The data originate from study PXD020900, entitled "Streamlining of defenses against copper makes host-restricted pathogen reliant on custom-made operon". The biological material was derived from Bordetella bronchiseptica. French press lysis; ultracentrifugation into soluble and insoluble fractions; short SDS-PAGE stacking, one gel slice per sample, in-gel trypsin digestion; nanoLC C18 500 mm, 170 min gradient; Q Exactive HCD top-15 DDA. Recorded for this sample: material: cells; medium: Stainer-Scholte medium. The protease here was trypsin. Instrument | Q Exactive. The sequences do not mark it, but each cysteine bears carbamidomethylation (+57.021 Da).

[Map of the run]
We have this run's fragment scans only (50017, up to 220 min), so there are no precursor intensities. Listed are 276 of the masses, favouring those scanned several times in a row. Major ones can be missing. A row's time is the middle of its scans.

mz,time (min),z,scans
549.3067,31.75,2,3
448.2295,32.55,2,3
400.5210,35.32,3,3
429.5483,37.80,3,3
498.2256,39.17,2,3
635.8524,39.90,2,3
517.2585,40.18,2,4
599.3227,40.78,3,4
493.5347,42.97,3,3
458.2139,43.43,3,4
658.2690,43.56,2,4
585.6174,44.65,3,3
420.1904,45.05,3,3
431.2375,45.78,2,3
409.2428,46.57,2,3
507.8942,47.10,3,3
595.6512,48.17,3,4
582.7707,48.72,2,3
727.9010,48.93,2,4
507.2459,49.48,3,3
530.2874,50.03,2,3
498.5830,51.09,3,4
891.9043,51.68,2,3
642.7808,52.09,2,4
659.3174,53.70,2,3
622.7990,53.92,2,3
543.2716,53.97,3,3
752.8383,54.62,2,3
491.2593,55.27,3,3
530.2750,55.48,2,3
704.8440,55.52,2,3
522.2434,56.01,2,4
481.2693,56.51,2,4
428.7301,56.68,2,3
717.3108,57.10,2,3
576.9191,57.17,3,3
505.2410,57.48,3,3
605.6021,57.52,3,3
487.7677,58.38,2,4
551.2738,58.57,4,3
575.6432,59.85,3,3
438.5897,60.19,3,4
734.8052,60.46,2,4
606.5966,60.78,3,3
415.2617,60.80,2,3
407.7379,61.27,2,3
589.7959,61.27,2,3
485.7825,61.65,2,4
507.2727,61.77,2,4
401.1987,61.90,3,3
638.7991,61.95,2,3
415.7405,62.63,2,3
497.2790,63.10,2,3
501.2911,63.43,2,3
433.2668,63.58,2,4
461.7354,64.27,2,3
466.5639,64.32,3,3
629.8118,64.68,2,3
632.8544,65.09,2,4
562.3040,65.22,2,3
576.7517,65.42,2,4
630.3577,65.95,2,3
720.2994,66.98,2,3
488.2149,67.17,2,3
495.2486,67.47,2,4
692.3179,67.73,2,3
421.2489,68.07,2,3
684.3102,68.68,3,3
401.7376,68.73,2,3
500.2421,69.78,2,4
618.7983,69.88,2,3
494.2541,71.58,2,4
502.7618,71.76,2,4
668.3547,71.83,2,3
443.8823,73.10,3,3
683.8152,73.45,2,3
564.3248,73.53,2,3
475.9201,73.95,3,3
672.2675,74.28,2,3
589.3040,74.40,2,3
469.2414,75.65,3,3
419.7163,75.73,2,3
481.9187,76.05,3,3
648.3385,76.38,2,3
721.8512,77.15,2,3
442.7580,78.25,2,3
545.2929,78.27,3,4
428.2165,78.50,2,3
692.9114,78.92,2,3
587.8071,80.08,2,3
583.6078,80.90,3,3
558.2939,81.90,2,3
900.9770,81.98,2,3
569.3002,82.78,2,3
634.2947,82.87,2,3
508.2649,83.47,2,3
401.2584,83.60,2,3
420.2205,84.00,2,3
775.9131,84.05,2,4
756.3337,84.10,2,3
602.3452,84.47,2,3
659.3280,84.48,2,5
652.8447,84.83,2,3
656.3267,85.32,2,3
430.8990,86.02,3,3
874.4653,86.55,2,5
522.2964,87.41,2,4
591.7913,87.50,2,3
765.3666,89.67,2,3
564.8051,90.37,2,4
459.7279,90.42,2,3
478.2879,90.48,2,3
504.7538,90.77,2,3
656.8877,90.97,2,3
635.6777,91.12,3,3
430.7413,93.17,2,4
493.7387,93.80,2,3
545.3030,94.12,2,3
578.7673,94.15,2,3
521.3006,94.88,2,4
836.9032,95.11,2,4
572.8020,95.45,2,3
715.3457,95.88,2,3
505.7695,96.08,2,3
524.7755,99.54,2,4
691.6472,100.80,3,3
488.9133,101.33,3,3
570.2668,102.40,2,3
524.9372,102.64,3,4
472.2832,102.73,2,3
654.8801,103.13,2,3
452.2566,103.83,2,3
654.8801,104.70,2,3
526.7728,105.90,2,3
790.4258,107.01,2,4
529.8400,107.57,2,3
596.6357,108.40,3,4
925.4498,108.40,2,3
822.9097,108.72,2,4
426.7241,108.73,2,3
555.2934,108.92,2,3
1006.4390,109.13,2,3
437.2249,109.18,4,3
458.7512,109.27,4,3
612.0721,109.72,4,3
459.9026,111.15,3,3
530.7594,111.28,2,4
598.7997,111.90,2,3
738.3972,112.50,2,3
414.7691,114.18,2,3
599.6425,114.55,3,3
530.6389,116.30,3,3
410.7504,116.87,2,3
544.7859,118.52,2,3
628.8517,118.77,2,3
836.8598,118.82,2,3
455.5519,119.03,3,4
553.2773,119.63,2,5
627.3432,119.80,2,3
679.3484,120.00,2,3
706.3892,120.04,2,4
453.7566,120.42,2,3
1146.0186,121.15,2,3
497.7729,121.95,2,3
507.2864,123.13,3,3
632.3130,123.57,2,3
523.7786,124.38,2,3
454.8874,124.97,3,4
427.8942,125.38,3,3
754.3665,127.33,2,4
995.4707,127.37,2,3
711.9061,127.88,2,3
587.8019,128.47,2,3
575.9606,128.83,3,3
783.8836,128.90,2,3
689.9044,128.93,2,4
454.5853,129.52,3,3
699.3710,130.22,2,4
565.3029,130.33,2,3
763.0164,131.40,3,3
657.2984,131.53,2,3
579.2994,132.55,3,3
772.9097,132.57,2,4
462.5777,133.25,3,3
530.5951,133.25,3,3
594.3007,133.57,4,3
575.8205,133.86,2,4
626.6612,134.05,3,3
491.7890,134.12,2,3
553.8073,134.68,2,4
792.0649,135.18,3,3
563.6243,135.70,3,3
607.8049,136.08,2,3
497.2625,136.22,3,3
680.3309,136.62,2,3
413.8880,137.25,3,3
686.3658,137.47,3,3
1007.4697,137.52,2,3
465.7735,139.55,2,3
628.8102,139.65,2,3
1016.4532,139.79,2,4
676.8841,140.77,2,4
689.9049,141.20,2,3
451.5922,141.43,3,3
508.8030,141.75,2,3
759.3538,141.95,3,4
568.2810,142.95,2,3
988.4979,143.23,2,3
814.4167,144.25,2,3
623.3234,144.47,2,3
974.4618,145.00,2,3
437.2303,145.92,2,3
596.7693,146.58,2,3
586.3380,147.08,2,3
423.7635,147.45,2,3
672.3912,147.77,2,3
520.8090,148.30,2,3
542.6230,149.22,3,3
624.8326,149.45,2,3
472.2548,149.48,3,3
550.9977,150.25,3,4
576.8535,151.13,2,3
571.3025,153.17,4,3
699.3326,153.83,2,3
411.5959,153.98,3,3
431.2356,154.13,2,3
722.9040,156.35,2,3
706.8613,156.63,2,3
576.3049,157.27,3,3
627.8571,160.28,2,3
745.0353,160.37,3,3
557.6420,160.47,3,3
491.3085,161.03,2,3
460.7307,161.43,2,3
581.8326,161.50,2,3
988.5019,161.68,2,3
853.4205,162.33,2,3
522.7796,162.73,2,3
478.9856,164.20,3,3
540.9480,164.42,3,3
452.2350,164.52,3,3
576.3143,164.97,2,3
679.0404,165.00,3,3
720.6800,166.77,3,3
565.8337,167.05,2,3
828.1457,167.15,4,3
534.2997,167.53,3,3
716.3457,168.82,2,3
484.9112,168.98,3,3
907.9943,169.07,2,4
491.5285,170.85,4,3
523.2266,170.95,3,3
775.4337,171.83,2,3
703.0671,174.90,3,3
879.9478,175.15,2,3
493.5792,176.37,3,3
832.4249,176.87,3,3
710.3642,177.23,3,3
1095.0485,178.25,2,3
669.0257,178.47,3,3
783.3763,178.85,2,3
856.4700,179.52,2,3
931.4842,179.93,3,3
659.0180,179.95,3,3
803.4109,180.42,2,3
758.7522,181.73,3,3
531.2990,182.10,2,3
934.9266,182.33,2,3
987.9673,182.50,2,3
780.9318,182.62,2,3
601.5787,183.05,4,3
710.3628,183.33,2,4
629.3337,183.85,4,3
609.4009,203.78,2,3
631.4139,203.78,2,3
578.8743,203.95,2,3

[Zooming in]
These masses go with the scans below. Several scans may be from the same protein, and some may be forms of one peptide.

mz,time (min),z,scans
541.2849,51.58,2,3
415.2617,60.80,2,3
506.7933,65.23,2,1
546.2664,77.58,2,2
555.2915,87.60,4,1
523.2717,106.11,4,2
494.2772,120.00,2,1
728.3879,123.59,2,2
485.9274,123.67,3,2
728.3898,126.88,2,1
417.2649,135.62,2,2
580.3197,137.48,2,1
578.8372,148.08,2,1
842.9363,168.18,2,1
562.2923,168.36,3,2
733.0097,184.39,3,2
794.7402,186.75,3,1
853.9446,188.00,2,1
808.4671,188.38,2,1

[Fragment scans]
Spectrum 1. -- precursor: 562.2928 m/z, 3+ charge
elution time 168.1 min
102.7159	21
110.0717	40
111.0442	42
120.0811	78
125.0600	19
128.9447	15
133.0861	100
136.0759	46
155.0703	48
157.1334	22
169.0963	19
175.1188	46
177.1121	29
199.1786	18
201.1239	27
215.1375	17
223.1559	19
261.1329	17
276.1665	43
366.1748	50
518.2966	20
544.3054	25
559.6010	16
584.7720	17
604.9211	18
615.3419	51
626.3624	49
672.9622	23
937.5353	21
Proposed peptide: DLHITFNAGTPIETR
Chance of being right: 90%
Protein: ABC transporter, ATP-binding protein (L490_3201, A0ABR4R9A0)
Matched peaks: 175.1188 [y1]; 276.1665 [y2]; 518.2966 [y4]; 615.3419 [y5]; 366.1748 [b3]; 201.1239 [a2]; 110.0717 [immonium H]; 120.0811 [immonium F]

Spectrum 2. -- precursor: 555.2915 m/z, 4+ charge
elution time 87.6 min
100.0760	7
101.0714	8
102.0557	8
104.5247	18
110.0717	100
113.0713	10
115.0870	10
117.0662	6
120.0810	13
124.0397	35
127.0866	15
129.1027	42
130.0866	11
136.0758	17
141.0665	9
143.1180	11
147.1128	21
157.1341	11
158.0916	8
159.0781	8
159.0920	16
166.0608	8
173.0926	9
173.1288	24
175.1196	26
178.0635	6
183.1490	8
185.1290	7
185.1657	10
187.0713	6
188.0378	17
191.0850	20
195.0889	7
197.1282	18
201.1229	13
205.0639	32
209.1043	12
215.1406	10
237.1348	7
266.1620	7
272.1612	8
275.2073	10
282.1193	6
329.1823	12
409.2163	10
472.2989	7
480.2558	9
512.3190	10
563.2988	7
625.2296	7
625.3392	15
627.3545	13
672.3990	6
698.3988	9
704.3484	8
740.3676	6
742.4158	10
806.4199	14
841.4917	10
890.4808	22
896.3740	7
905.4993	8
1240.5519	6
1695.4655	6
Proposed peptide: ATVHADADDLRIEIAASGHKK
Chance of being right: 90%
Protein: Isoleucine--tRNA ligase (ileS, Q7WKD5)
Matched peaks: 147.1128 [y1]; 275.2073 [y2]; 627.3545 [y6]; 698.3988 [y7]; 173.0926 [b2]; 272.1612 [b3]; 409.2163 [b4]; 480.2558 [b5]; 896.3740 [b9]; 704.3484 [b13^2]; 129.1027 [y1-H2O]; 130.0866 [y1-NH3]; 282.1193 [int SGH]; 512.3190 [int LRIE]; 102.0557 [immonium E]; 110.0717 [immonium H]

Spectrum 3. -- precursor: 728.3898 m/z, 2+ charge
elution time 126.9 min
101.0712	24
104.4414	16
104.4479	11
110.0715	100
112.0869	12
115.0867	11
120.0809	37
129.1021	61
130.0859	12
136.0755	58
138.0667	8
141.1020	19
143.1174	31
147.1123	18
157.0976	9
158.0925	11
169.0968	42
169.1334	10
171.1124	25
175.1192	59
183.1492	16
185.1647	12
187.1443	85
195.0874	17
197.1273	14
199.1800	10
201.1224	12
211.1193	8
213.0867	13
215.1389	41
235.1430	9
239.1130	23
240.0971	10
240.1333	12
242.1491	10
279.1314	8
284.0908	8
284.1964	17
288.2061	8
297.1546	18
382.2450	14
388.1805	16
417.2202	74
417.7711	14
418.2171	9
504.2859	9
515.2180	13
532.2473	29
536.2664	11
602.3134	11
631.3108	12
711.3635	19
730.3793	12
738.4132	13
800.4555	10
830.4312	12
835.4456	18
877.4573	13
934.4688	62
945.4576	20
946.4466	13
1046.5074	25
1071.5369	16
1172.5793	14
Proposed peptide: GLLTHGFVVDGQGR
Chance of being right: 99%
Protein: Isoleucine--tRNA ligase (ileS, Q7WKD5)
Matched peaks: 175.1192 [y1]; 417.2202 [y4]; 532.2473 [y5]; 631.3108 [y6]; 730.3793 [y7]; 877.4573 [y8]; 934.4688 [y9]; 1071.5369 [y10]; 536.2664 [y10^2]; 1172.5793 [y11]; 171.1124 [b2]; 284.1964 [b3]; 158.0925 [y1-NH3]; 515.2180 [y5-NH3]; 504.2859 [b5-H2O]; 143.1174 [a2]; 101.0712 [immonium Q]; 110.0715 [immonium H]; 112.0869 [immonium R-NH3]; 120.0809 [immonium F]

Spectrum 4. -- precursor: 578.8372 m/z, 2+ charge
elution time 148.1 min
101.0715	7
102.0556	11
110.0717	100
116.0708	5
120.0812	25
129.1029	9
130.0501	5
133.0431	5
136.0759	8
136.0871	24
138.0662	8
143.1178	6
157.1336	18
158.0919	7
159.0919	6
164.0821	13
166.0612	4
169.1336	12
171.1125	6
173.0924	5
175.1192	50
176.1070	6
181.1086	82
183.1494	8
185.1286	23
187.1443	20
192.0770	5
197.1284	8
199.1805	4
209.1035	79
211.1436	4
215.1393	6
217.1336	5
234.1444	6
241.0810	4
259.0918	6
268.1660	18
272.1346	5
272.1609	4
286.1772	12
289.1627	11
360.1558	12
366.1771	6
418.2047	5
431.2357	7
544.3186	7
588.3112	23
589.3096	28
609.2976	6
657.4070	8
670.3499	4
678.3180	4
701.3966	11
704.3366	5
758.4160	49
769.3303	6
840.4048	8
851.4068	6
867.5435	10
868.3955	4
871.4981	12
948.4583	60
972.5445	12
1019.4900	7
Proposed peptide: LATLGLGLENR
Chance of being right: 99%
Protein: ABC transporter, ATP-binding protein (L490_3201, A0ABR4R9A0)
Matched peaks: 175.1192 [y1]; 289.1627 [y2]; 418.2047 [y3]; 588.3112 [y5]; 701.3966 [y6]; 758.4160 [y7]; 871.4981 [y8]; 972.5445 [y9]; 185.1286 [b2]; 286.1772 [b3]; 158.0919 [y1-NH3]; 272.1346 [y2-NH3]; 268.1660 [b3-H2O]; 157.1336 [a2]; 272.1609 [int TLG]; 102.0556 [immonium E]
Looks chimeric with: RPEPECVPLLLGQAR (3+, m/z 578.98): 431.2357 [y4]; 544.3186 [y5]; 609.2976 [b5]; 657.4070 [y6]; 769.3303 [b6]; 867.5435 [y8]; 868.3955 [b7]

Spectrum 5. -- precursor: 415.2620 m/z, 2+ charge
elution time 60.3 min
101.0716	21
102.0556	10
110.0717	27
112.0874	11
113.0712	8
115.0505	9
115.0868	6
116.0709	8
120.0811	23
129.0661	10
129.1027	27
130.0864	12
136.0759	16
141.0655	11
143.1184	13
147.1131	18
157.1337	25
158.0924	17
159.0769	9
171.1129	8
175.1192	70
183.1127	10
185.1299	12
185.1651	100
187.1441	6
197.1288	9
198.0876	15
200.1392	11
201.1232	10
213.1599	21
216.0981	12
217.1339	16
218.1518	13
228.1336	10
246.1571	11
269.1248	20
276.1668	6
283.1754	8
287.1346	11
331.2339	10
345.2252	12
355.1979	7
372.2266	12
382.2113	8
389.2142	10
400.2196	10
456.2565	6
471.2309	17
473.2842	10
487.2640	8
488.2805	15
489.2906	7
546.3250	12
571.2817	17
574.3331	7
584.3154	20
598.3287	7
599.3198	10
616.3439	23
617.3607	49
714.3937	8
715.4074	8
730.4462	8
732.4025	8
Proposed peptide: VLAGSALAK
Chance of being right: 99%
Protein: Isoleucine--tRNA ligase (ileS, Q7WKD5)
Matched peaks: 147.1131 [y1]; 218.1518 [y2]; 331.2339 [y3]; 546.3250 [y6]; 617.3607 [y7]; 730.4462 [y8]; 213.1599 [b2]; 129.1027 [y1-H2O]; 130.0864 [y1-NH3]; 200.1392 [y2-H2O]; 201.1232 [y2-NH3]; 185.1651 [a2]; 198.0876 [int AGS-H2O]; 216.0981 [int AGS]; 287.1346 [int AGSA]
Looks chimeric with: IVQVVDR (2+, m/z 414.75): 175.1192 [y1]; 389.2142 [y3]; 488.2805 [y4]; 616.3439 [y5]; 715.4074 [y6]

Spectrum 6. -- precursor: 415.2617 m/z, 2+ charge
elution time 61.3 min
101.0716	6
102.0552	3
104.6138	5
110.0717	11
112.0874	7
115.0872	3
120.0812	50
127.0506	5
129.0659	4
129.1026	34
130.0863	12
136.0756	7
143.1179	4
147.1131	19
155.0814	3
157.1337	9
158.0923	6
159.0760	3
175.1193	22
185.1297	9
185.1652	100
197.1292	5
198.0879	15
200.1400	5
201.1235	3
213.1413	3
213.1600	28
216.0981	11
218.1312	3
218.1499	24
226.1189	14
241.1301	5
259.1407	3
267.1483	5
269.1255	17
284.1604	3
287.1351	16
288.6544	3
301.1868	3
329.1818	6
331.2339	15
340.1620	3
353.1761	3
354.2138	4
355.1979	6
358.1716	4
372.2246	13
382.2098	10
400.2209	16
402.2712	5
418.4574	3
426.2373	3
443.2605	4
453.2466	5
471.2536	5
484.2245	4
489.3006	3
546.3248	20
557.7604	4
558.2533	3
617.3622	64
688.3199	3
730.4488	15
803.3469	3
The same precursor as scan 5. The peaks in common include scan 5's b2, y1, y2, y3, y6, y7 and y8.
Proposed peptide: VLAGSALAK
Chance of being right: 99%
Protein: Isoleucine--tRNA ligase (ileS, Q7WKD5)
Matched peaks: 147.1131 [y1]; 218.1499 [y2]; 331.2339 [y3]; 402.2712 [y4]; 489.3006 [y5]; 546.3248 [y6]; 617.3622 [y7]; 730.4488 [y8]; 213.1600 [b2]; 129.1026 [y1-H2O]; 130.0863 [y1-NH3]; 200.1400 [y2-H2O]; 201.1235 [y2-NH3]; 185.1652 [a2]; 101.0716 [int AG-CO]; 129.0659 [int AG]; 157.1337 [int LA-CO]; 159.0760 [int SA]; 185.1297 [int LA]; 198.0879 [int AGS-H2O]; 216.0981 [int AGS]; 287.1351 [int AGSA]; 329.1818 [int LAGS]

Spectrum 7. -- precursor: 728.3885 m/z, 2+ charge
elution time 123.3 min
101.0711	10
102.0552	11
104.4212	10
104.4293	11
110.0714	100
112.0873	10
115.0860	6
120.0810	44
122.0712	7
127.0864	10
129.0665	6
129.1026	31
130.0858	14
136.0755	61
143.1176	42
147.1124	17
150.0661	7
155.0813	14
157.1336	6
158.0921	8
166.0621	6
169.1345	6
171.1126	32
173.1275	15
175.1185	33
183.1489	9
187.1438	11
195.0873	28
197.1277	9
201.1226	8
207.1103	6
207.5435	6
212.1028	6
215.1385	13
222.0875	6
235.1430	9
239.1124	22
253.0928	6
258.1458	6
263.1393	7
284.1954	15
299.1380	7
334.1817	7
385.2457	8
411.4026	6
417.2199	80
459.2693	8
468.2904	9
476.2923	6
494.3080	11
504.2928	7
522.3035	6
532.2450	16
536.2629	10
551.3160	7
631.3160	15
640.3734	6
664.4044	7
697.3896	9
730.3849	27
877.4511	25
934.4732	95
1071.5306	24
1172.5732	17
Same precursor as scan 3, but 4 min earlier. Shared peaks include scan 3's y5, y6, y7, y8, y9, y10, y10^2 and y11.
Proposed peptide: GLLTHGFVVDGQGR
Chance of being right: 99%
Protein: Isoleucine--tRNA ligase (ileS, Q7WKD5)
Matched peaks: 175.1185 [y1]; 417.2199 [y4]; 532.2450 [y5]; 631.3160 [y6]; 730.3849 [y7]; 877.4511 [y8]; 934.4732 [y9]; 1071.5306 [y10]; 536.2629 [y10^2]; 1172.5732 [y11]; 171.1126 [b2]; 284.1954 [b3]; 385.2457 [b4]; 522.3035 [b5]; 158.0921 [y1-NH3]; 504.2928 [b5-H2O]; 143.1176 [a2]; 494.3080 [a5]; 187.1438 [int LT-CO]; 195.0873 [int HG]; 197.1277 [int LT-H2O]; 215.1385 [int LT]; 239.1124 [int TH]; 101.0711 [immonium Q]; 110.0714 [immonium H]; 112.0873 [immonium R-NH3]; 120.0810 [immonium F]

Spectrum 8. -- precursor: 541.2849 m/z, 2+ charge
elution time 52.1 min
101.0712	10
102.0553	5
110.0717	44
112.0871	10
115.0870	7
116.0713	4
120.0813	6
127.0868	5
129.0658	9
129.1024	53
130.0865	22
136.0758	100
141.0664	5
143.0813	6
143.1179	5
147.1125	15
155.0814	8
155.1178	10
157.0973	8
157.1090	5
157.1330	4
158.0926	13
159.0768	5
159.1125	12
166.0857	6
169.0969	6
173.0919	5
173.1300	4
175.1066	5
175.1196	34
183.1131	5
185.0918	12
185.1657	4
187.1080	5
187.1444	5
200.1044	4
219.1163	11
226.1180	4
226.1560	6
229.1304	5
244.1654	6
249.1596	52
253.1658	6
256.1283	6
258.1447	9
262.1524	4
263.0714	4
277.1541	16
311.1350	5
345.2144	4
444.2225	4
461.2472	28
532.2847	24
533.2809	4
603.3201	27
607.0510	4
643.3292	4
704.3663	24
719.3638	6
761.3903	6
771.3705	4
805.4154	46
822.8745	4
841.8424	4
Proposed peptide: LYTTAAGSAAR
Chance of being right: 99%
Protein: Isoleucine--tRNA ligase (ileS, Q7WKD5)
Matched peaks: 175.1196 [y1]; 461.2472 [y5]; 532.2847 [y6]; 603.3201 [y7]; 704.3663 [y8]; 805.4154 [y9]; 277.1541 [b2]; 157.1090 [y1-H2O]; 158.0926 [y1-NH3]; 229.1304 [y2-NH3]; 444.2225 [y5-NH3]; 249.1596 [a2]; 101.0712 [int AG-CO]; 115.0870 [int AA-CO]; 129.0658 [int AG]; 141.0664 [int SA-H2O]; 143.0813 [int AA]; 155.0814 [int TA-H2O]; 159.0768 [int SA]; 173.0919 [int TA]; 200.1044 [int AAG]; 112.0871 [immonium R-NH3]; 136.0758 [immonium Y]

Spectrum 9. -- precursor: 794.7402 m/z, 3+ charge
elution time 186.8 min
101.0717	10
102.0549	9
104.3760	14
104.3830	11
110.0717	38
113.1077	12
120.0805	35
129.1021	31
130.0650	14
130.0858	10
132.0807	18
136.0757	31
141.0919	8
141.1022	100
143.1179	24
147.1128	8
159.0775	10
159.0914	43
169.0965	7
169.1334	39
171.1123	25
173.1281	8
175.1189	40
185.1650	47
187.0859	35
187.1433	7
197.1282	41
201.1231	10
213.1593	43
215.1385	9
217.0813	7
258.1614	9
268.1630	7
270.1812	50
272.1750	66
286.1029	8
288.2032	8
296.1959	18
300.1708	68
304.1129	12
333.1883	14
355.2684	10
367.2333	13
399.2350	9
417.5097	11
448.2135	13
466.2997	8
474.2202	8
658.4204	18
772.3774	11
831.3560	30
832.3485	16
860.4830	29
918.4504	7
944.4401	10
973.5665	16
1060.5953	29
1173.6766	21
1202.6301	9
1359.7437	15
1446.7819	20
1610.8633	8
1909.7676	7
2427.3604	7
Proposed peptide: LWVASTDYSGELSISDEILKR
Chance of being right: 99%
Protein: Isoleucine--tRNA ligase (ileS, Q7WKD5)
Matched peaks: 175.1189 [y1]; 658.4204 [y5]; 860.4830 [y7]; 973.5665 [y8]; 1060.5953 [y9]; 1173.6766 [y10]; 1359.7437 [y12]; 1446.7819 [y13]; 300.1708 [b2]; 399.2350 [b3]; 272.1750 [a2]; 286.1029 [int STD-H2O]; 304.1129 [int STD]; 355.2684 [int ILK]; 102.0549 [immonium E]; 136.0757 [immonium Y]; 159.0914 [immonium W]
Looks chimeric with: VLGIPVVAVVDTNHSPDGIDHVIPGNDDSAR (4+, m/z 795.41): 213.1593 [b2]; 270.1812 [b3]; 333.1883 [y3]; 448.2135 [y4]; 831.3560 [y8]; 944.4401 [y9]

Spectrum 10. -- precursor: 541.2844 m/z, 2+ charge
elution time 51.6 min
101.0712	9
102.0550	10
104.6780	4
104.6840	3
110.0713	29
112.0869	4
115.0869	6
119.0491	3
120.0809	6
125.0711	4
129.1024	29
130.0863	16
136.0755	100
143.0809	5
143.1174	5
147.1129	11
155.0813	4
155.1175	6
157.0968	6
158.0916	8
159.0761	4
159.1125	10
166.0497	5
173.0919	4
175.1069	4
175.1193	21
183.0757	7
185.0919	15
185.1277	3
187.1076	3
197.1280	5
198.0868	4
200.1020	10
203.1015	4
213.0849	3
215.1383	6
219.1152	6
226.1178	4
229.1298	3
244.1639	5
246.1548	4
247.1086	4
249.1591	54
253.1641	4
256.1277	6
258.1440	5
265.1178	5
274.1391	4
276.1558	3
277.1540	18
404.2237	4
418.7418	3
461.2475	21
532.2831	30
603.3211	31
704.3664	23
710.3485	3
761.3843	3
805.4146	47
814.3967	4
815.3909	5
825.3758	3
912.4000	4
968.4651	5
The same precursor as scan 8. Shared peaks include that scan's b2, y1, y5, y6, y7, y8 and y9.
Proposed peptide: LYTTAAGSAAR
Chance of being right: 99%
Protein: Isoleucine--tRNA ligase (ileS, Q7WKD5)
Matched peaks: 175.1193 [y1]; 246.1548 [y2]; 404.2237 [y4]; 461.2475 [y5]; 532.2831 [y6]; 603.3211 [y7]; 704.3664 [y8]; 805.4146 [y9]; 968.4651 [y10]; 277.1540 [b2]; 158.0916 [y1-NH3]; 229.1298 [y2-NH3]; 249.1591 [a2]; 115.0869 [int AA-CO]; 143.0809 [int AA]; 155.0813 [int TA-H2O]; 159.0761 [int SA]; 173.0919 [int TA]; 175.1069 [int TT-CO]; 185.0919 [int TT-H2O]; 200.1020 [int AAG]; 203.1015 [int TT]; 247.1086 [int YT-H2O]; 256.1277 [int TTA-H2O]; 265.1178 [int YT]; 274.1391 [int TTA]; 112.0869 [immonium R-NH3]; 136.0755 [immonium Y]

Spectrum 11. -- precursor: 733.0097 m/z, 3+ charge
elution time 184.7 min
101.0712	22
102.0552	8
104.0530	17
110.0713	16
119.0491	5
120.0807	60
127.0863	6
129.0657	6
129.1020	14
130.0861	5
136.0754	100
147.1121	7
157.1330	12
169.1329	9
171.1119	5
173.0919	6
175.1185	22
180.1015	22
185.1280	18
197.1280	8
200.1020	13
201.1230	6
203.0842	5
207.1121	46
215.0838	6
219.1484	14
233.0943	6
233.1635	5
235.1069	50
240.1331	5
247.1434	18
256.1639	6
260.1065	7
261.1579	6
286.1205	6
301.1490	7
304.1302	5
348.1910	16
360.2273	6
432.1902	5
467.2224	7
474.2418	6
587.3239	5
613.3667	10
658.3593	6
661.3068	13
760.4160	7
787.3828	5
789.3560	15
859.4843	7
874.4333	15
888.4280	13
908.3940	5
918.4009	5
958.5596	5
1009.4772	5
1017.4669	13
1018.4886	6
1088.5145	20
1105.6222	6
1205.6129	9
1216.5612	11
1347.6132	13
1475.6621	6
Proposed peptide: YALAMTAQMQAEVQGHYER
Chance of being right: 99%
Protein: Isoleucine--tRNA ligase (ileS, Q7WKD5)
Matched peaks: 175.1185 [y1]; 467.2224 [y3]; 661.3068 [y5]; 789.3560 [y6]; 888.4280 [y7]; 1017.4669 [y8]; 1088.5145 [y9]; 1216.5612 [y10]; 1347.6132 [y11]; 1475.6621 [y12]; 235.1069 [b2]; 348.1910 [b3]; 207.1121 [a2]; 157.1330 [int AL-CO]; 173.0919 [int TA]; 185.1280 [int AL]; 200.1020 [int AQ]; 203.0842 [int AM]; 215.0838 [int MT-H2O]; 233.0943 [int MT]; 256.1639 [int ALA]; 260.1065 [int QM]; 286.1205 [int AMT-H2O]; 301.1490 [int TAQ]; 304.1302 [int AMT]; 432.1902 [int MTAQ]; 101.0712 [immonium Q]; 102.0552 [immonium E]; 104.0530 [immonium M]; 110.0713 [immonium H]; 136.0754 [immonium Y]

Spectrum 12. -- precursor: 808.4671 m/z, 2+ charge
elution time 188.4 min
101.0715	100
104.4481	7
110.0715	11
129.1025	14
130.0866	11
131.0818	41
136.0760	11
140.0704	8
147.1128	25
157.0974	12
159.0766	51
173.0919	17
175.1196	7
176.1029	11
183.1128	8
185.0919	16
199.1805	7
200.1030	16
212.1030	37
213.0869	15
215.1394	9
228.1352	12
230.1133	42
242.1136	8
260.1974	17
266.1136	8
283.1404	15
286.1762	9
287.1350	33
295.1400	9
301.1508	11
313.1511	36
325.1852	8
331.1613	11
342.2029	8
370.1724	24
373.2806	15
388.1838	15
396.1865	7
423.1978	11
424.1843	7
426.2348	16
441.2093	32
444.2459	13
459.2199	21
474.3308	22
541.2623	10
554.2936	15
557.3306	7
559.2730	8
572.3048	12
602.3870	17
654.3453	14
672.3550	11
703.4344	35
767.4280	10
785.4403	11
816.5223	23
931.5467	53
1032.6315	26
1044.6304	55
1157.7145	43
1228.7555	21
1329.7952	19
Proposed peptide: SAQTALLDITQTLLK
Chance of being right: 99%
Protein: Isoleucine--tRNA ligase (ileS, Q7WKD5)
Matched peaks: 147.1128 [y1]; 260.1974 [y2]; 373.2806 [y3]; 474.3308 [y4]; 602.3870 [y5]; 703.4344 [y6]; 816.5223 [y7]; 931.5467 [y8]; 1044.6304 [y9]; 1157.7145 [y10]; 1228.7555 [y11]; 1329.7952 [y12]; 159.0766 [b2]; 287.1350 [b3]; 388.1838 [b4]; 459.2199 [b5]; 572.3048 [b6]; 129.1025 [y1-H2O]; 130.0866 [y1-NH3]; 370.1724 [b4-H2O]; 441.2093 [b5-H2O]; 554.2936 [b6-H2O]; 131.0818 [a2]; 173.0919 [int TA]; 200.1030 [int AQ]; 212.1030 [int QT-H2O]; 215.1394 [int IT]; 230.1133 [int QT]; 283.1404 [int AQT-H2O]; 286.1762 [int TAL]; 301.1508 [int AQT]; 313.1511 [int TQT-H2O]; 331.1613 [int TQT]; 342.2029 [int LLD]; 444.2459 [int ITQT]; 101.0715 [immonium Q]

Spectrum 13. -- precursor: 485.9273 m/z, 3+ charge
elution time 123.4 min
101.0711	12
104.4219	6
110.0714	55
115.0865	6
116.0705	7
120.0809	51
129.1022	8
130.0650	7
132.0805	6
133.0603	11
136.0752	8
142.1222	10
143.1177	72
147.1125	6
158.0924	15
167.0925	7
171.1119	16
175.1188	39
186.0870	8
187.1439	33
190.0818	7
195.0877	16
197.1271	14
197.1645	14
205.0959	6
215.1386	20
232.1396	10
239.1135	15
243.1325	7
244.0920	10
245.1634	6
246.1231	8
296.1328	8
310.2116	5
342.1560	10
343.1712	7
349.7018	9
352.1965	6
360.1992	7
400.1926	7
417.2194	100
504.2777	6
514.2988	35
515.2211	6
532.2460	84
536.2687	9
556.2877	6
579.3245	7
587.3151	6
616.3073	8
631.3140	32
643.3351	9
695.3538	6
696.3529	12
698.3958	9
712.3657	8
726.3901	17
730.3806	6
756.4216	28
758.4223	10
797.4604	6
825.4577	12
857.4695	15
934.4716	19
The same neutral mass as scan 7, in a different charge state and at about the same time. Recurring here: that scan's b2, y1, y4, y5, y6, y7, y9 and y10^2.
Proposed peptide: GLLTHGFVVDGQGR
Chance of being right: 99%
Protein: Isoleucine--tRNA ligase (ileS, Q7WKD5)
Matched peaks: 175.1188 [y1]; 232.1396 [y2]; 360.1992 [y3]; 417.2194 [y4]; 532.2460 [y5]; 631.3140 [y6]; 730.3806 [y7]; 934.4716 [y9]; 536.2687 [y10^2]; 643.3351 [y12^2]; 171.1119 [b2]; 579.3245 [b6]; 726.3901 [b7]; 825.4577 [b8]; 158.0924 [y1-NH3]; 343.1712 [y3-NH3]; 400.1926 [y4-NH3]; 515.2211 [y5-NH3]; 712.3657 [y7-H2O]; 143.1177 [a2]; 698.3958 [a7]; 797.4604 [a8]; 167.0925 [int HG-CO]; 186.0870 [int GQ]; 187.1439 [int LT-CO]; 195.0877 [int HG]; 197.1271 [int LT-H2O]; 205.0959 [int GF]; 215.1386 [int LT]; 239.1135 [int TH]; 296.1328 [int THG]; 342.1560 [int HGF]; 352.1965 [int LTH]; 101.0711 [immonium Q]; 110.0714 [immonium H]; 120.0809 [immonium F]

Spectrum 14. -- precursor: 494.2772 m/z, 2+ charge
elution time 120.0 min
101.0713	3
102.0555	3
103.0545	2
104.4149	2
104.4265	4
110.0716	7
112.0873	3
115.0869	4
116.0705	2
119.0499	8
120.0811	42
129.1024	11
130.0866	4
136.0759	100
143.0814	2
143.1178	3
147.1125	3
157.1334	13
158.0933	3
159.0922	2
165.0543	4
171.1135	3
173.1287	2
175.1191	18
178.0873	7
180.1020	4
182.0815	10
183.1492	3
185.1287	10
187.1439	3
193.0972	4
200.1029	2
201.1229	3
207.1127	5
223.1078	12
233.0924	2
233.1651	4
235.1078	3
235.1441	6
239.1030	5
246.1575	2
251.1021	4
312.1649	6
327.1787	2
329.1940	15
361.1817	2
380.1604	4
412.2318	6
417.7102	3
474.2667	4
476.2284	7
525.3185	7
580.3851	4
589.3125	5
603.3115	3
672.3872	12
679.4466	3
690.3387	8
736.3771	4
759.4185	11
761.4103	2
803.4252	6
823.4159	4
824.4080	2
Proposed peptide: ALLSELGER
Chance of being right: 90%
Protein: NAD(+) diphosphatase (L490_4123, A0ABR4RIK1)
Matched peaks: 175.1191 [y1]; 361.1817 [y3]; 474.2667 [y4]; 603.3115 [y5]; 690.3387 [y6]; 803.4252 [y7]; 185.1287 [b2]; 158.0933 [y1-NH3]; 157.1334 [a2]; 102.0555 [immonium E]; 112.0873 [immonium R-NH3]
Looks chimeric with: YSFLM(ox)PGR (2+, m/z 493.74): 251.1021 [b2]; 329.1940 [y3]; 476.2284 [y4]; 589.3125 [y5]; 736.3771 [y6]; 823.4159 [y7]

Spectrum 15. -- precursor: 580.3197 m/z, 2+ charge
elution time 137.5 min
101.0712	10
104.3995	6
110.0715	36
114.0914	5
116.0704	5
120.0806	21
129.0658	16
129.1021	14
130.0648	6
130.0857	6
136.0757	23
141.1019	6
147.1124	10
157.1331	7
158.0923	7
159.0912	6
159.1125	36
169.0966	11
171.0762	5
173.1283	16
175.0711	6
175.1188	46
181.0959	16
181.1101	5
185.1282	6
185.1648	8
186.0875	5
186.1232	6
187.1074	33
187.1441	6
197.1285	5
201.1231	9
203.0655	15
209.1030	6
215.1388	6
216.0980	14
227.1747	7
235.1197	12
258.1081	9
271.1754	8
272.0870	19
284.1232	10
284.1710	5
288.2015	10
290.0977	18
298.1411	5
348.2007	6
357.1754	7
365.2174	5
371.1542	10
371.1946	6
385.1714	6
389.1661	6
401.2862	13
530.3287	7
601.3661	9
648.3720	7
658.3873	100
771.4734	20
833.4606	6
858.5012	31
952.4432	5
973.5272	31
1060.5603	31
Proposed peptide: VSDSLGAEILR
Chance of being right: 99%
Protein: Isoleucine--tRNA ligase (ileS, Q7WKD5)
Matched peaks: 175.1188 [y1]; 288.2015 [y2]; 401.2862 [y3]; 530.3287 [y4]; 601.3661 [y5]; 658.3873 [y6]; 771.4734 [y7]; 858.5012 [y8]; 973.5272 [y9]; 1060.5603 [y10]; 187.1074 [b2]; 389.1661 [b4]; 158.0923 [y1-NH3]; 271.1754 [y2-NH3]; 169.0966 [b2-H2O]; 284.1232 [b3-H2O]; 371.1542 [b4-H2O]; 159.1125 [a2]; 101.0712 [int GA-CO]; 129.0658 [int GA]; 173.1283 [int SL-CO]; 175.0711 [int SD-CO]; 201.1231 [int SL]; 203.0655 [int SD]; 227.1747 [int IL]; 258.1081 [int GAE]; 272.0870 [int SDS-H2O]; 290.0977 [int SDS]; 371.1946 [int LGAE]

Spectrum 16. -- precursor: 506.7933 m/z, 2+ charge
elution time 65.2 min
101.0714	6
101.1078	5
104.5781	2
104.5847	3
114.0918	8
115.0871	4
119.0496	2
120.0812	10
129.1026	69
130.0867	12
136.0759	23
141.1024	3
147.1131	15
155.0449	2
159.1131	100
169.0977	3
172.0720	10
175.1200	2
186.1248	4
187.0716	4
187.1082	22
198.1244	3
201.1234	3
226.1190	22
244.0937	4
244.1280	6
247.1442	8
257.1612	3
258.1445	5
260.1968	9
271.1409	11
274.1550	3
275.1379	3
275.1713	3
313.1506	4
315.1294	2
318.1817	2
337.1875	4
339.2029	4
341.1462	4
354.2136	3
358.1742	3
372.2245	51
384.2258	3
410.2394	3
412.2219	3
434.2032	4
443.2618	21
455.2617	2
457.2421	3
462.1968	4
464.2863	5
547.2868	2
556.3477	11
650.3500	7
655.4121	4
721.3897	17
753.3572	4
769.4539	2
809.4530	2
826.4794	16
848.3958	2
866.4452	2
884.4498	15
Proposed peptide: SVGNVIAPQK
Chance of being right: 99%
Protein: Isoleucine--tRNA ligase (ileS, Q7WKD5)
Matched peaks: 147.1131 [y1]; 275.1713 [y2]; 372.2245 [y3]; 443.2618 [y4]; 556.3477 [y5]; 655.4121 [y6]; 769.4539 [y7]; 826.4794 [y8]; 187.1082 [b2]; 244.1280 [b3]; 358.1742 [b4]; 457.2421 [b5]; 129.1026 [y1-H2O]; 130.0867 [y1-NH3]; 257.1612 [y2-H2O]; 258.1445 [y2-NH3]; 354.2136 [y3-H2O]; 809.4530 [y8-NH3]; 169.0977 [b2-H2O]; 226.1190 [b3-H2O]; 341.1462 [b4-NH3]; 721.3897 [b8-NH3]; 159.1131 [a2]; 172.0720 [int GN]; 271.1409 [int VGN]; 384.2258 [int GNVI]; 410.2394 [int IAPQ]; 101.0714 [immonium Q]; 101.1078 [immonium K]
Looks chimeric with: KYAGEGFLK (2+, m/z 506.78): 260.1968 [y2]; 464.2863 [y4]; 650.3500 [y6]; 753.3572 [b7]; 866.4452 [b8]; 884.4498 [y8]

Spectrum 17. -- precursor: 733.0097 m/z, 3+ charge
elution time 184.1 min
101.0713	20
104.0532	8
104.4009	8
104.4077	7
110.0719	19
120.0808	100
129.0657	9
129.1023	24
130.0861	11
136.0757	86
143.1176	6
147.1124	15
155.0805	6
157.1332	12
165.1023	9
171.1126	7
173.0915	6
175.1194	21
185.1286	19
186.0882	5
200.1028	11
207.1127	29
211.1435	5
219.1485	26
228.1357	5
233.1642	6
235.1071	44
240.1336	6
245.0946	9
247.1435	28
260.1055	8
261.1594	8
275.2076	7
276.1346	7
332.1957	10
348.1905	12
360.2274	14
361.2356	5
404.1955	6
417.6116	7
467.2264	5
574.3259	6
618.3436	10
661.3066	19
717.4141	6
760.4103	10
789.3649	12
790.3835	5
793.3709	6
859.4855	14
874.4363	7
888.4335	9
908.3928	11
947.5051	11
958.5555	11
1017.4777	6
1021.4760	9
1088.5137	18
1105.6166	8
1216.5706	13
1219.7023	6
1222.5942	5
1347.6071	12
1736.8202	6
The same precursor as scan 11. Recurring here: that scan's y3, y5, y6, y7, y8, y9, y10 and y11.
Proposed peptide: YALAMTAQMQAEVQGHYER
Chance of being right: 99%
Protein: Isoleucine--tRNA ligase (ileS, Q7WKD5)
Matched peaks: 175.1194 [y1]; 467.2264 [y3]; 661.3066 [y5]; 789.3649 [y6]; 888.4335 [y7]; 1017.4777 [y8]; 1088.5137 [y9]; 1216.5706 [y10]; 1347.6071 [y11]; 235.1071 [b2]; 348.1905 [b3]; 207.1127 [a2]; 101.0713 [immonium Q]; 104.0532 [immonium M]; 110.0719 [immonium H]; 136.0757 [immonium Y]

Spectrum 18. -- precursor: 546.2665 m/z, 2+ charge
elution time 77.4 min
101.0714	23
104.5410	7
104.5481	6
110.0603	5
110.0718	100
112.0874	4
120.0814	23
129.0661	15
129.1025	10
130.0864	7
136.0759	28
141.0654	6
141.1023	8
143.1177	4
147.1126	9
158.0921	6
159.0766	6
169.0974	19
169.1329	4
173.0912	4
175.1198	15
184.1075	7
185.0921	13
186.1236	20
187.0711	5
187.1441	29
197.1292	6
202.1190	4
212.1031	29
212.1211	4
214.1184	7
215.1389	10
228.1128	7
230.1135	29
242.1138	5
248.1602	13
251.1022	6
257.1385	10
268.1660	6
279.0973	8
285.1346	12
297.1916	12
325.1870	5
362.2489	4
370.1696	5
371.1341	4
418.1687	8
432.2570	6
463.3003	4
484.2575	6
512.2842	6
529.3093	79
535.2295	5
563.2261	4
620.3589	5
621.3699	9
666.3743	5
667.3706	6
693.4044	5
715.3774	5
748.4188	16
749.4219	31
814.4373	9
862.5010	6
Proposed peptide: YDFHPAVSR
Chance of being right: 99%
Protein: Isoleucine--tRNA ligase (ileS, Q7WKD5)
Matched peaks: 175.1198 [y1]; 432.2570 [y4]; 529.3093 [y5]; 666.3743 [y6]; 279.0973 [b2]; 563.2261 [b4]; 158.0921 [y1-NH3]; 512.2842 [y5-NH3]; 251.1022 [a2]; 535.2295 [a4]; 268.1660 [int PAV]; 110.0718 [immonium H]; 112.0874 [immonium R-NH3]; 120.0814 [immonium F]; 136.0759 [immonium Y]

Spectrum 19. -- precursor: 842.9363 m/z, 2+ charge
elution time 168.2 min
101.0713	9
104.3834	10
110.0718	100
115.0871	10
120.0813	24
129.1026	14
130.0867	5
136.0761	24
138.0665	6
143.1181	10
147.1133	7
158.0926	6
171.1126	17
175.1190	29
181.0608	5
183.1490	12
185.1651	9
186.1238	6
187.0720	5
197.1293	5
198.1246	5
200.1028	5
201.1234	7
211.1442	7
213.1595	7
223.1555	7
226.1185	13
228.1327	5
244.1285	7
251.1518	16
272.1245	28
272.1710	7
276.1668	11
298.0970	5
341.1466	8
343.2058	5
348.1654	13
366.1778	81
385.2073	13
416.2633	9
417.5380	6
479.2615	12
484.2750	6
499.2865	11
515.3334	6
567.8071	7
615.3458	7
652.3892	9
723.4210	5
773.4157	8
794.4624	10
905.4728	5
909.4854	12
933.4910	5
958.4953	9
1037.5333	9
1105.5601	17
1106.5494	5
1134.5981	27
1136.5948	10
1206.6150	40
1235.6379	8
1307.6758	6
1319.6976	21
Same neutral mass as scan 1, at another charge and at about the same time. Recurring here: that scan's b3, y1, y2 and y5.
Proposed peptide: DLHITFNAGTPIETR
Chance of being right: 99%
Protein: ABC transporter, ATP-binding protein (L490_3201, A0ABR4R9A0)
Matched peaks: 175.1190 [y1]; 276.1668 [y2]; 615.3458 [y5]; 773.4157 [y7]; 958.4953 [y9]; 1105.5601 [y10]; 1206.6150 [y11]; 1319.6976 [y12]; 366.1778 [b3]; 479.2615 [b4]; 158.0926 [y1-NH3]; 348.1654 [b3-H2O]; 201.1234 [a2]; 183.1490 [int PI-CO]; 211.1442 [int PI]; 223.1555 [int LH-CO]; 251.1518 [int LH]; 110.0718 [immonium H]; 120.0813 [immonium F]

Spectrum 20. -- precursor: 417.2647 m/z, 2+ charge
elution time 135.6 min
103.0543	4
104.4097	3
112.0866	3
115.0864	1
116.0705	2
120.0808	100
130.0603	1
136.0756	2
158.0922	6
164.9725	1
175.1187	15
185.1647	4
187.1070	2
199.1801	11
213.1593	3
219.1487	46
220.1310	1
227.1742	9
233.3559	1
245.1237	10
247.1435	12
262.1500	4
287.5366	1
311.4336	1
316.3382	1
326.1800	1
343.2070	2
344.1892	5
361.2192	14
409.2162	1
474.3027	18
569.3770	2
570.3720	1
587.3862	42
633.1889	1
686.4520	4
Proposed peptide: FVLIVSR
Chance of being right: 99%
Protein: Isoleucine--tRNA ligase (ileS, Q7WKD5)
Matched peaks: 175.1187 [y1]; 262.1500 [y2]; 361.2192 [y3]; 474.3027 [y4]; 587.3862 [y5]; 686.4520 [y6]; 247.1435 [b2]; 158.0922 [y1-NH3]; 245.1237 [y2-NH3]; 343.2070 [y3-H2O]; 344.1892 [y3-NH3]; 569.3770 [y5-H2O]; 219.1487 [a2]; 185.1647 [int VL-CO]; 187.1070 [int VS]; 199.1801 [int LI-CO]; 213.1593 [int VL]; 227.1742 [int LI]; 112.0866 [immonium R-NH3]; 120.0808 [immonium F]

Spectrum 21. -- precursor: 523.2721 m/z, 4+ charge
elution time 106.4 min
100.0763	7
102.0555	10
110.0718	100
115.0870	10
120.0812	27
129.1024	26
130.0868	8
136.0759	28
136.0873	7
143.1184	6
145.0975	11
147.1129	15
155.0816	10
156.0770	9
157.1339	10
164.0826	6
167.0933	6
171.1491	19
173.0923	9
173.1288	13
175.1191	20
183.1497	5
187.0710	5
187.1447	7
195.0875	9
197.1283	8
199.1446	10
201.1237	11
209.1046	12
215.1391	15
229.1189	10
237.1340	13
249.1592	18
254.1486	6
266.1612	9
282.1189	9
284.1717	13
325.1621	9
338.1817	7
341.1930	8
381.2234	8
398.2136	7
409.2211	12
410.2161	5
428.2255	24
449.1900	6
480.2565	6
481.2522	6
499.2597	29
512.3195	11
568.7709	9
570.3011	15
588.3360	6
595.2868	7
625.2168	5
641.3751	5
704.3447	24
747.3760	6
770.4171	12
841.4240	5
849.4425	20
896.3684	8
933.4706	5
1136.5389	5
Relative to scan 2, this peptide measures about 128.08 Da lighter. Recurring here: scan 2's b2, b4, b5, b9, b13^2 and y1.
Proposed peptide: ATVHADADDLRIEIAASGHK
Chance of being right: 99%
Protein: Isoleucine--tRNA ligase (ileS, Q7WKD5)
Matched peaks: 147.1129 [y1]; 284.1717 [y2]; 341.1930 [y3]; 428.2255 [y4]; 499.2597 [y5]; 167.0933 [y5^3]; 570.3011 [y6]; 841.4240 [y16^2]; 173.0923 [b2]; 409.2211 [b4]; 480.2565 [b5]; 595.2868 [b6]; 896.3684 [b9]; 704.3447 [b13^2]; 129.1024 [y1-H2O]; 130.0868 [y1-NH3]; 266.1612 [y2-H2O]; 410.2161 [y4-H2O]; 481.2522 [y5-H2O]; 155.0816 [b2-H2O]; 254.1486 [b3-H2O]; 145.0975 [a2]; 381.2234 [a4]; 173.1288 [int TV-CO]; 187.0710 [int AD]; 195.0875 [int GH]; 201.1237 [int TV]; 209.1046 [int HA]; 229.1189 [int DL]; 237.1340 [int VH]; 282.1189 [int SGH]; 338.1817 [int TVH]; 512.3195 [int LRIE]; 102.0555 [immonium E]; 110.0718 [immonium H]

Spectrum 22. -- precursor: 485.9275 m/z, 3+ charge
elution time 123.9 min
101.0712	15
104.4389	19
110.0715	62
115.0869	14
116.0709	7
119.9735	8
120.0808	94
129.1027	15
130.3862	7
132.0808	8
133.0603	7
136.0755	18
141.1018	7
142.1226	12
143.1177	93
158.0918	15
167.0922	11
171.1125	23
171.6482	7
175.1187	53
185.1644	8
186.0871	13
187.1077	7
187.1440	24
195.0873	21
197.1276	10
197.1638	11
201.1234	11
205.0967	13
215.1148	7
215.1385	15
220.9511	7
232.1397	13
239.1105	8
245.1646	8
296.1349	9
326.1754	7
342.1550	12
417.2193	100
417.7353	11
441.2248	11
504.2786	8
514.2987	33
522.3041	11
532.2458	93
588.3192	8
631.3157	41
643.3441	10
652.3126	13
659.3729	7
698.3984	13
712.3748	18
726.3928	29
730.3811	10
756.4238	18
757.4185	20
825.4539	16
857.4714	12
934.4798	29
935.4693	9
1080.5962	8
The same precursor as scan 13. Shared peaks include scan 13's b8, y1, y2, y4, y5, y6, y7 and y9.
Proposed peptide: GLLTHGFVVDGQGR
Chance of being right: 99%
Protein: Isoleucine--tRNA ligase (ileS, Q7WKD5)
Matched peaks: 175.1187 [y1]; 232.1397 [y2]; 417.2193 [y4]; 532.2458 [y5]; 631.3157 [y6]; 730.3811 [y7]; 934.4798 [y9]; 171.1125 [b2]; 522.3041 [b5]; 726.3928 [b7]; 825.4539 [b8]; 158.0918 [y1-NH3]; 215.1148 [y2-NH3]; 712.3748 [y7-H2O]; 143.1177 [a2]; 698.3984 [a7]; 167.0922 [int HG-CO]; 186.0871 [int GQ]; 187.1440 [int LT-CO]; 195.0873 [int HG]; 197.1276 [int LT-H2O]; 205.0967 [int GF]; 215.1385 [int LT]; 296.1349 [int THG]; 342.1550 [int HGF]; 441.2248 [int HGFV]; 101.0712 [immonium Q]; 110.0715 [immonium H]; 120.0808 [immonium F]

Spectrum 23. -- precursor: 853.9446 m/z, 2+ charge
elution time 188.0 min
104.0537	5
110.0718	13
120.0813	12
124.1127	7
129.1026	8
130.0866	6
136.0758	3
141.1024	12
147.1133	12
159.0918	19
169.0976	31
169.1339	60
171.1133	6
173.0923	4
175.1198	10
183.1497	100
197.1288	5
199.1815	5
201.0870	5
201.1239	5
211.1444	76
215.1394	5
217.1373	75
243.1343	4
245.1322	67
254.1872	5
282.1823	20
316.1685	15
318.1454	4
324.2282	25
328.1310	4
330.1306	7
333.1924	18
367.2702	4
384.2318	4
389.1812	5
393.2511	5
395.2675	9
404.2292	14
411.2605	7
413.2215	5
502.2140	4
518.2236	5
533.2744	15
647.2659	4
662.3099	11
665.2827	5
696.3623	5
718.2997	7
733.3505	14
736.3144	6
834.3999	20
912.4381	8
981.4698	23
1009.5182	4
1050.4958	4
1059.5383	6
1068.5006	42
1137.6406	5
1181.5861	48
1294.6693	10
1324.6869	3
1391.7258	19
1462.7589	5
Proposed peptide: LMAPILSFTAEEAWK
Chance of being right: 99%
Protein: Isoleucine--tRNA ligase (ileS, Q7WKD5)
Matched peaks: 147.1133 [y1]; 333.1924 [y2]; 404.2292 [y3]; 533.2744 [y4]; 662.3099 [y5]; 733.3505 [y6]; 834.3999 [y7]; 981.4698 [y8]; 1068.5006 [y9]; 1181.5861 [y10]; 1294.6693 [y11]; 1391.7258 [y12]; 696.3623 [y12^2]; 1462.7589 [y13]; 245.1322 [b2]; 316.1685 [b3]; 413.2215 [b4]; 129.1026 [y1-H2O]; 130.0866 [y1-NH3]; 1050.4958 [y9-H2O]; 217.1373 [a2]; 141.1024 [int AP-CO]; 169.0976 [int AP]; 173.0923 [int TA]; 183.1497 [int PI-CO]; 201.0870 [int AE]; 201.1239 [int LS]; 211.1444 [int PI]; 282.1823 [int API]; 324.2282 [int PIL]; 330.1306 [int AEE]; 395.2675 [int APIL]; 411.2605 [int PILS]; 104.0537 [immonium M]; 120.0813 [immonium F]; 159.0918 [immonium W]

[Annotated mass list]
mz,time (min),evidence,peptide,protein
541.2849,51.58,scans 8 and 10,LYTTAAGSAAR,ileS
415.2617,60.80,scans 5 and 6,VLAGSALAK,ileS
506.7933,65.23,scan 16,SVGNVIAPQK,ileS
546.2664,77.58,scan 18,YDFHPAVSR,ileS
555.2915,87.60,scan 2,ATVHADADDLRIEIAASGHKK,ileS
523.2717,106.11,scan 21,ATVHADADDLRIEIAASGHK,ileS
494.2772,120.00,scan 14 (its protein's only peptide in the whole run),ALLSELGER,NAD(+) diphosphatase (A0ABR4RIK1) (rests on one peptide)
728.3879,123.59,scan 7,GLLTHGFVVDGQGR,ileS
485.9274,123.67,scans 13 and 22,GLLTHGFVVDGQGR,ileS
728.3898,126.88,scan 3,GLLTHGFVVDGQGR,ileS
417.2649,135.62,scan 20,FVLIVSR,ileS
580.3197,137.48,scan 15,VSDSLGAEILR,ileS
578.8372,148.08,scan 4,LATLGLGLENR,"ABC transporter, ATP-binding protein (A0ABR4R9A0)"
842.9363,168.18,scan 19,DLHITFNAGTPIETR,"ABC transporter, ATP-binding protein (A0ABR4R9A0)"
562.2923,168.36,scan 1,DLHITFNAGTPIETR,"ABC transporter, ATP-binding protein (A0ABR4R9A0)"
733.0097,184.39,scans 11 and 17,YALAMTAQMQAEVQGHYER,ileS
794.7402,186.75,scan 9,LWVASTDYSGELSISDEILKR,ileS
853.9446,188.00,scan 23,LMAPILSFTAEEAWK,ileS
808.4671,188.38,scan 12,SAQTALLDITQTLLK,ileS

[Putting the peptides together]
- Scans 1, 4 and 19: 2 peptides of ABC transporter, ATP-binding protein (L490_3201, A0ABR4R9A0). These scans cover residues 6-20 and 131-141 of its 264 residues.
- Scans 2, 3, 5, 6, 7, 8, 9, 10, 11, 12, 13, 15, 16, 17, 18, 20, 21, 22 and 23: 13 peptides of Isoleucine--tRNA ligase (ileS, Q7WKD5). These scans cover residues 609-622, 627-668, 708-735, 756-766, 768-806 and 888-915 of its 953 residues.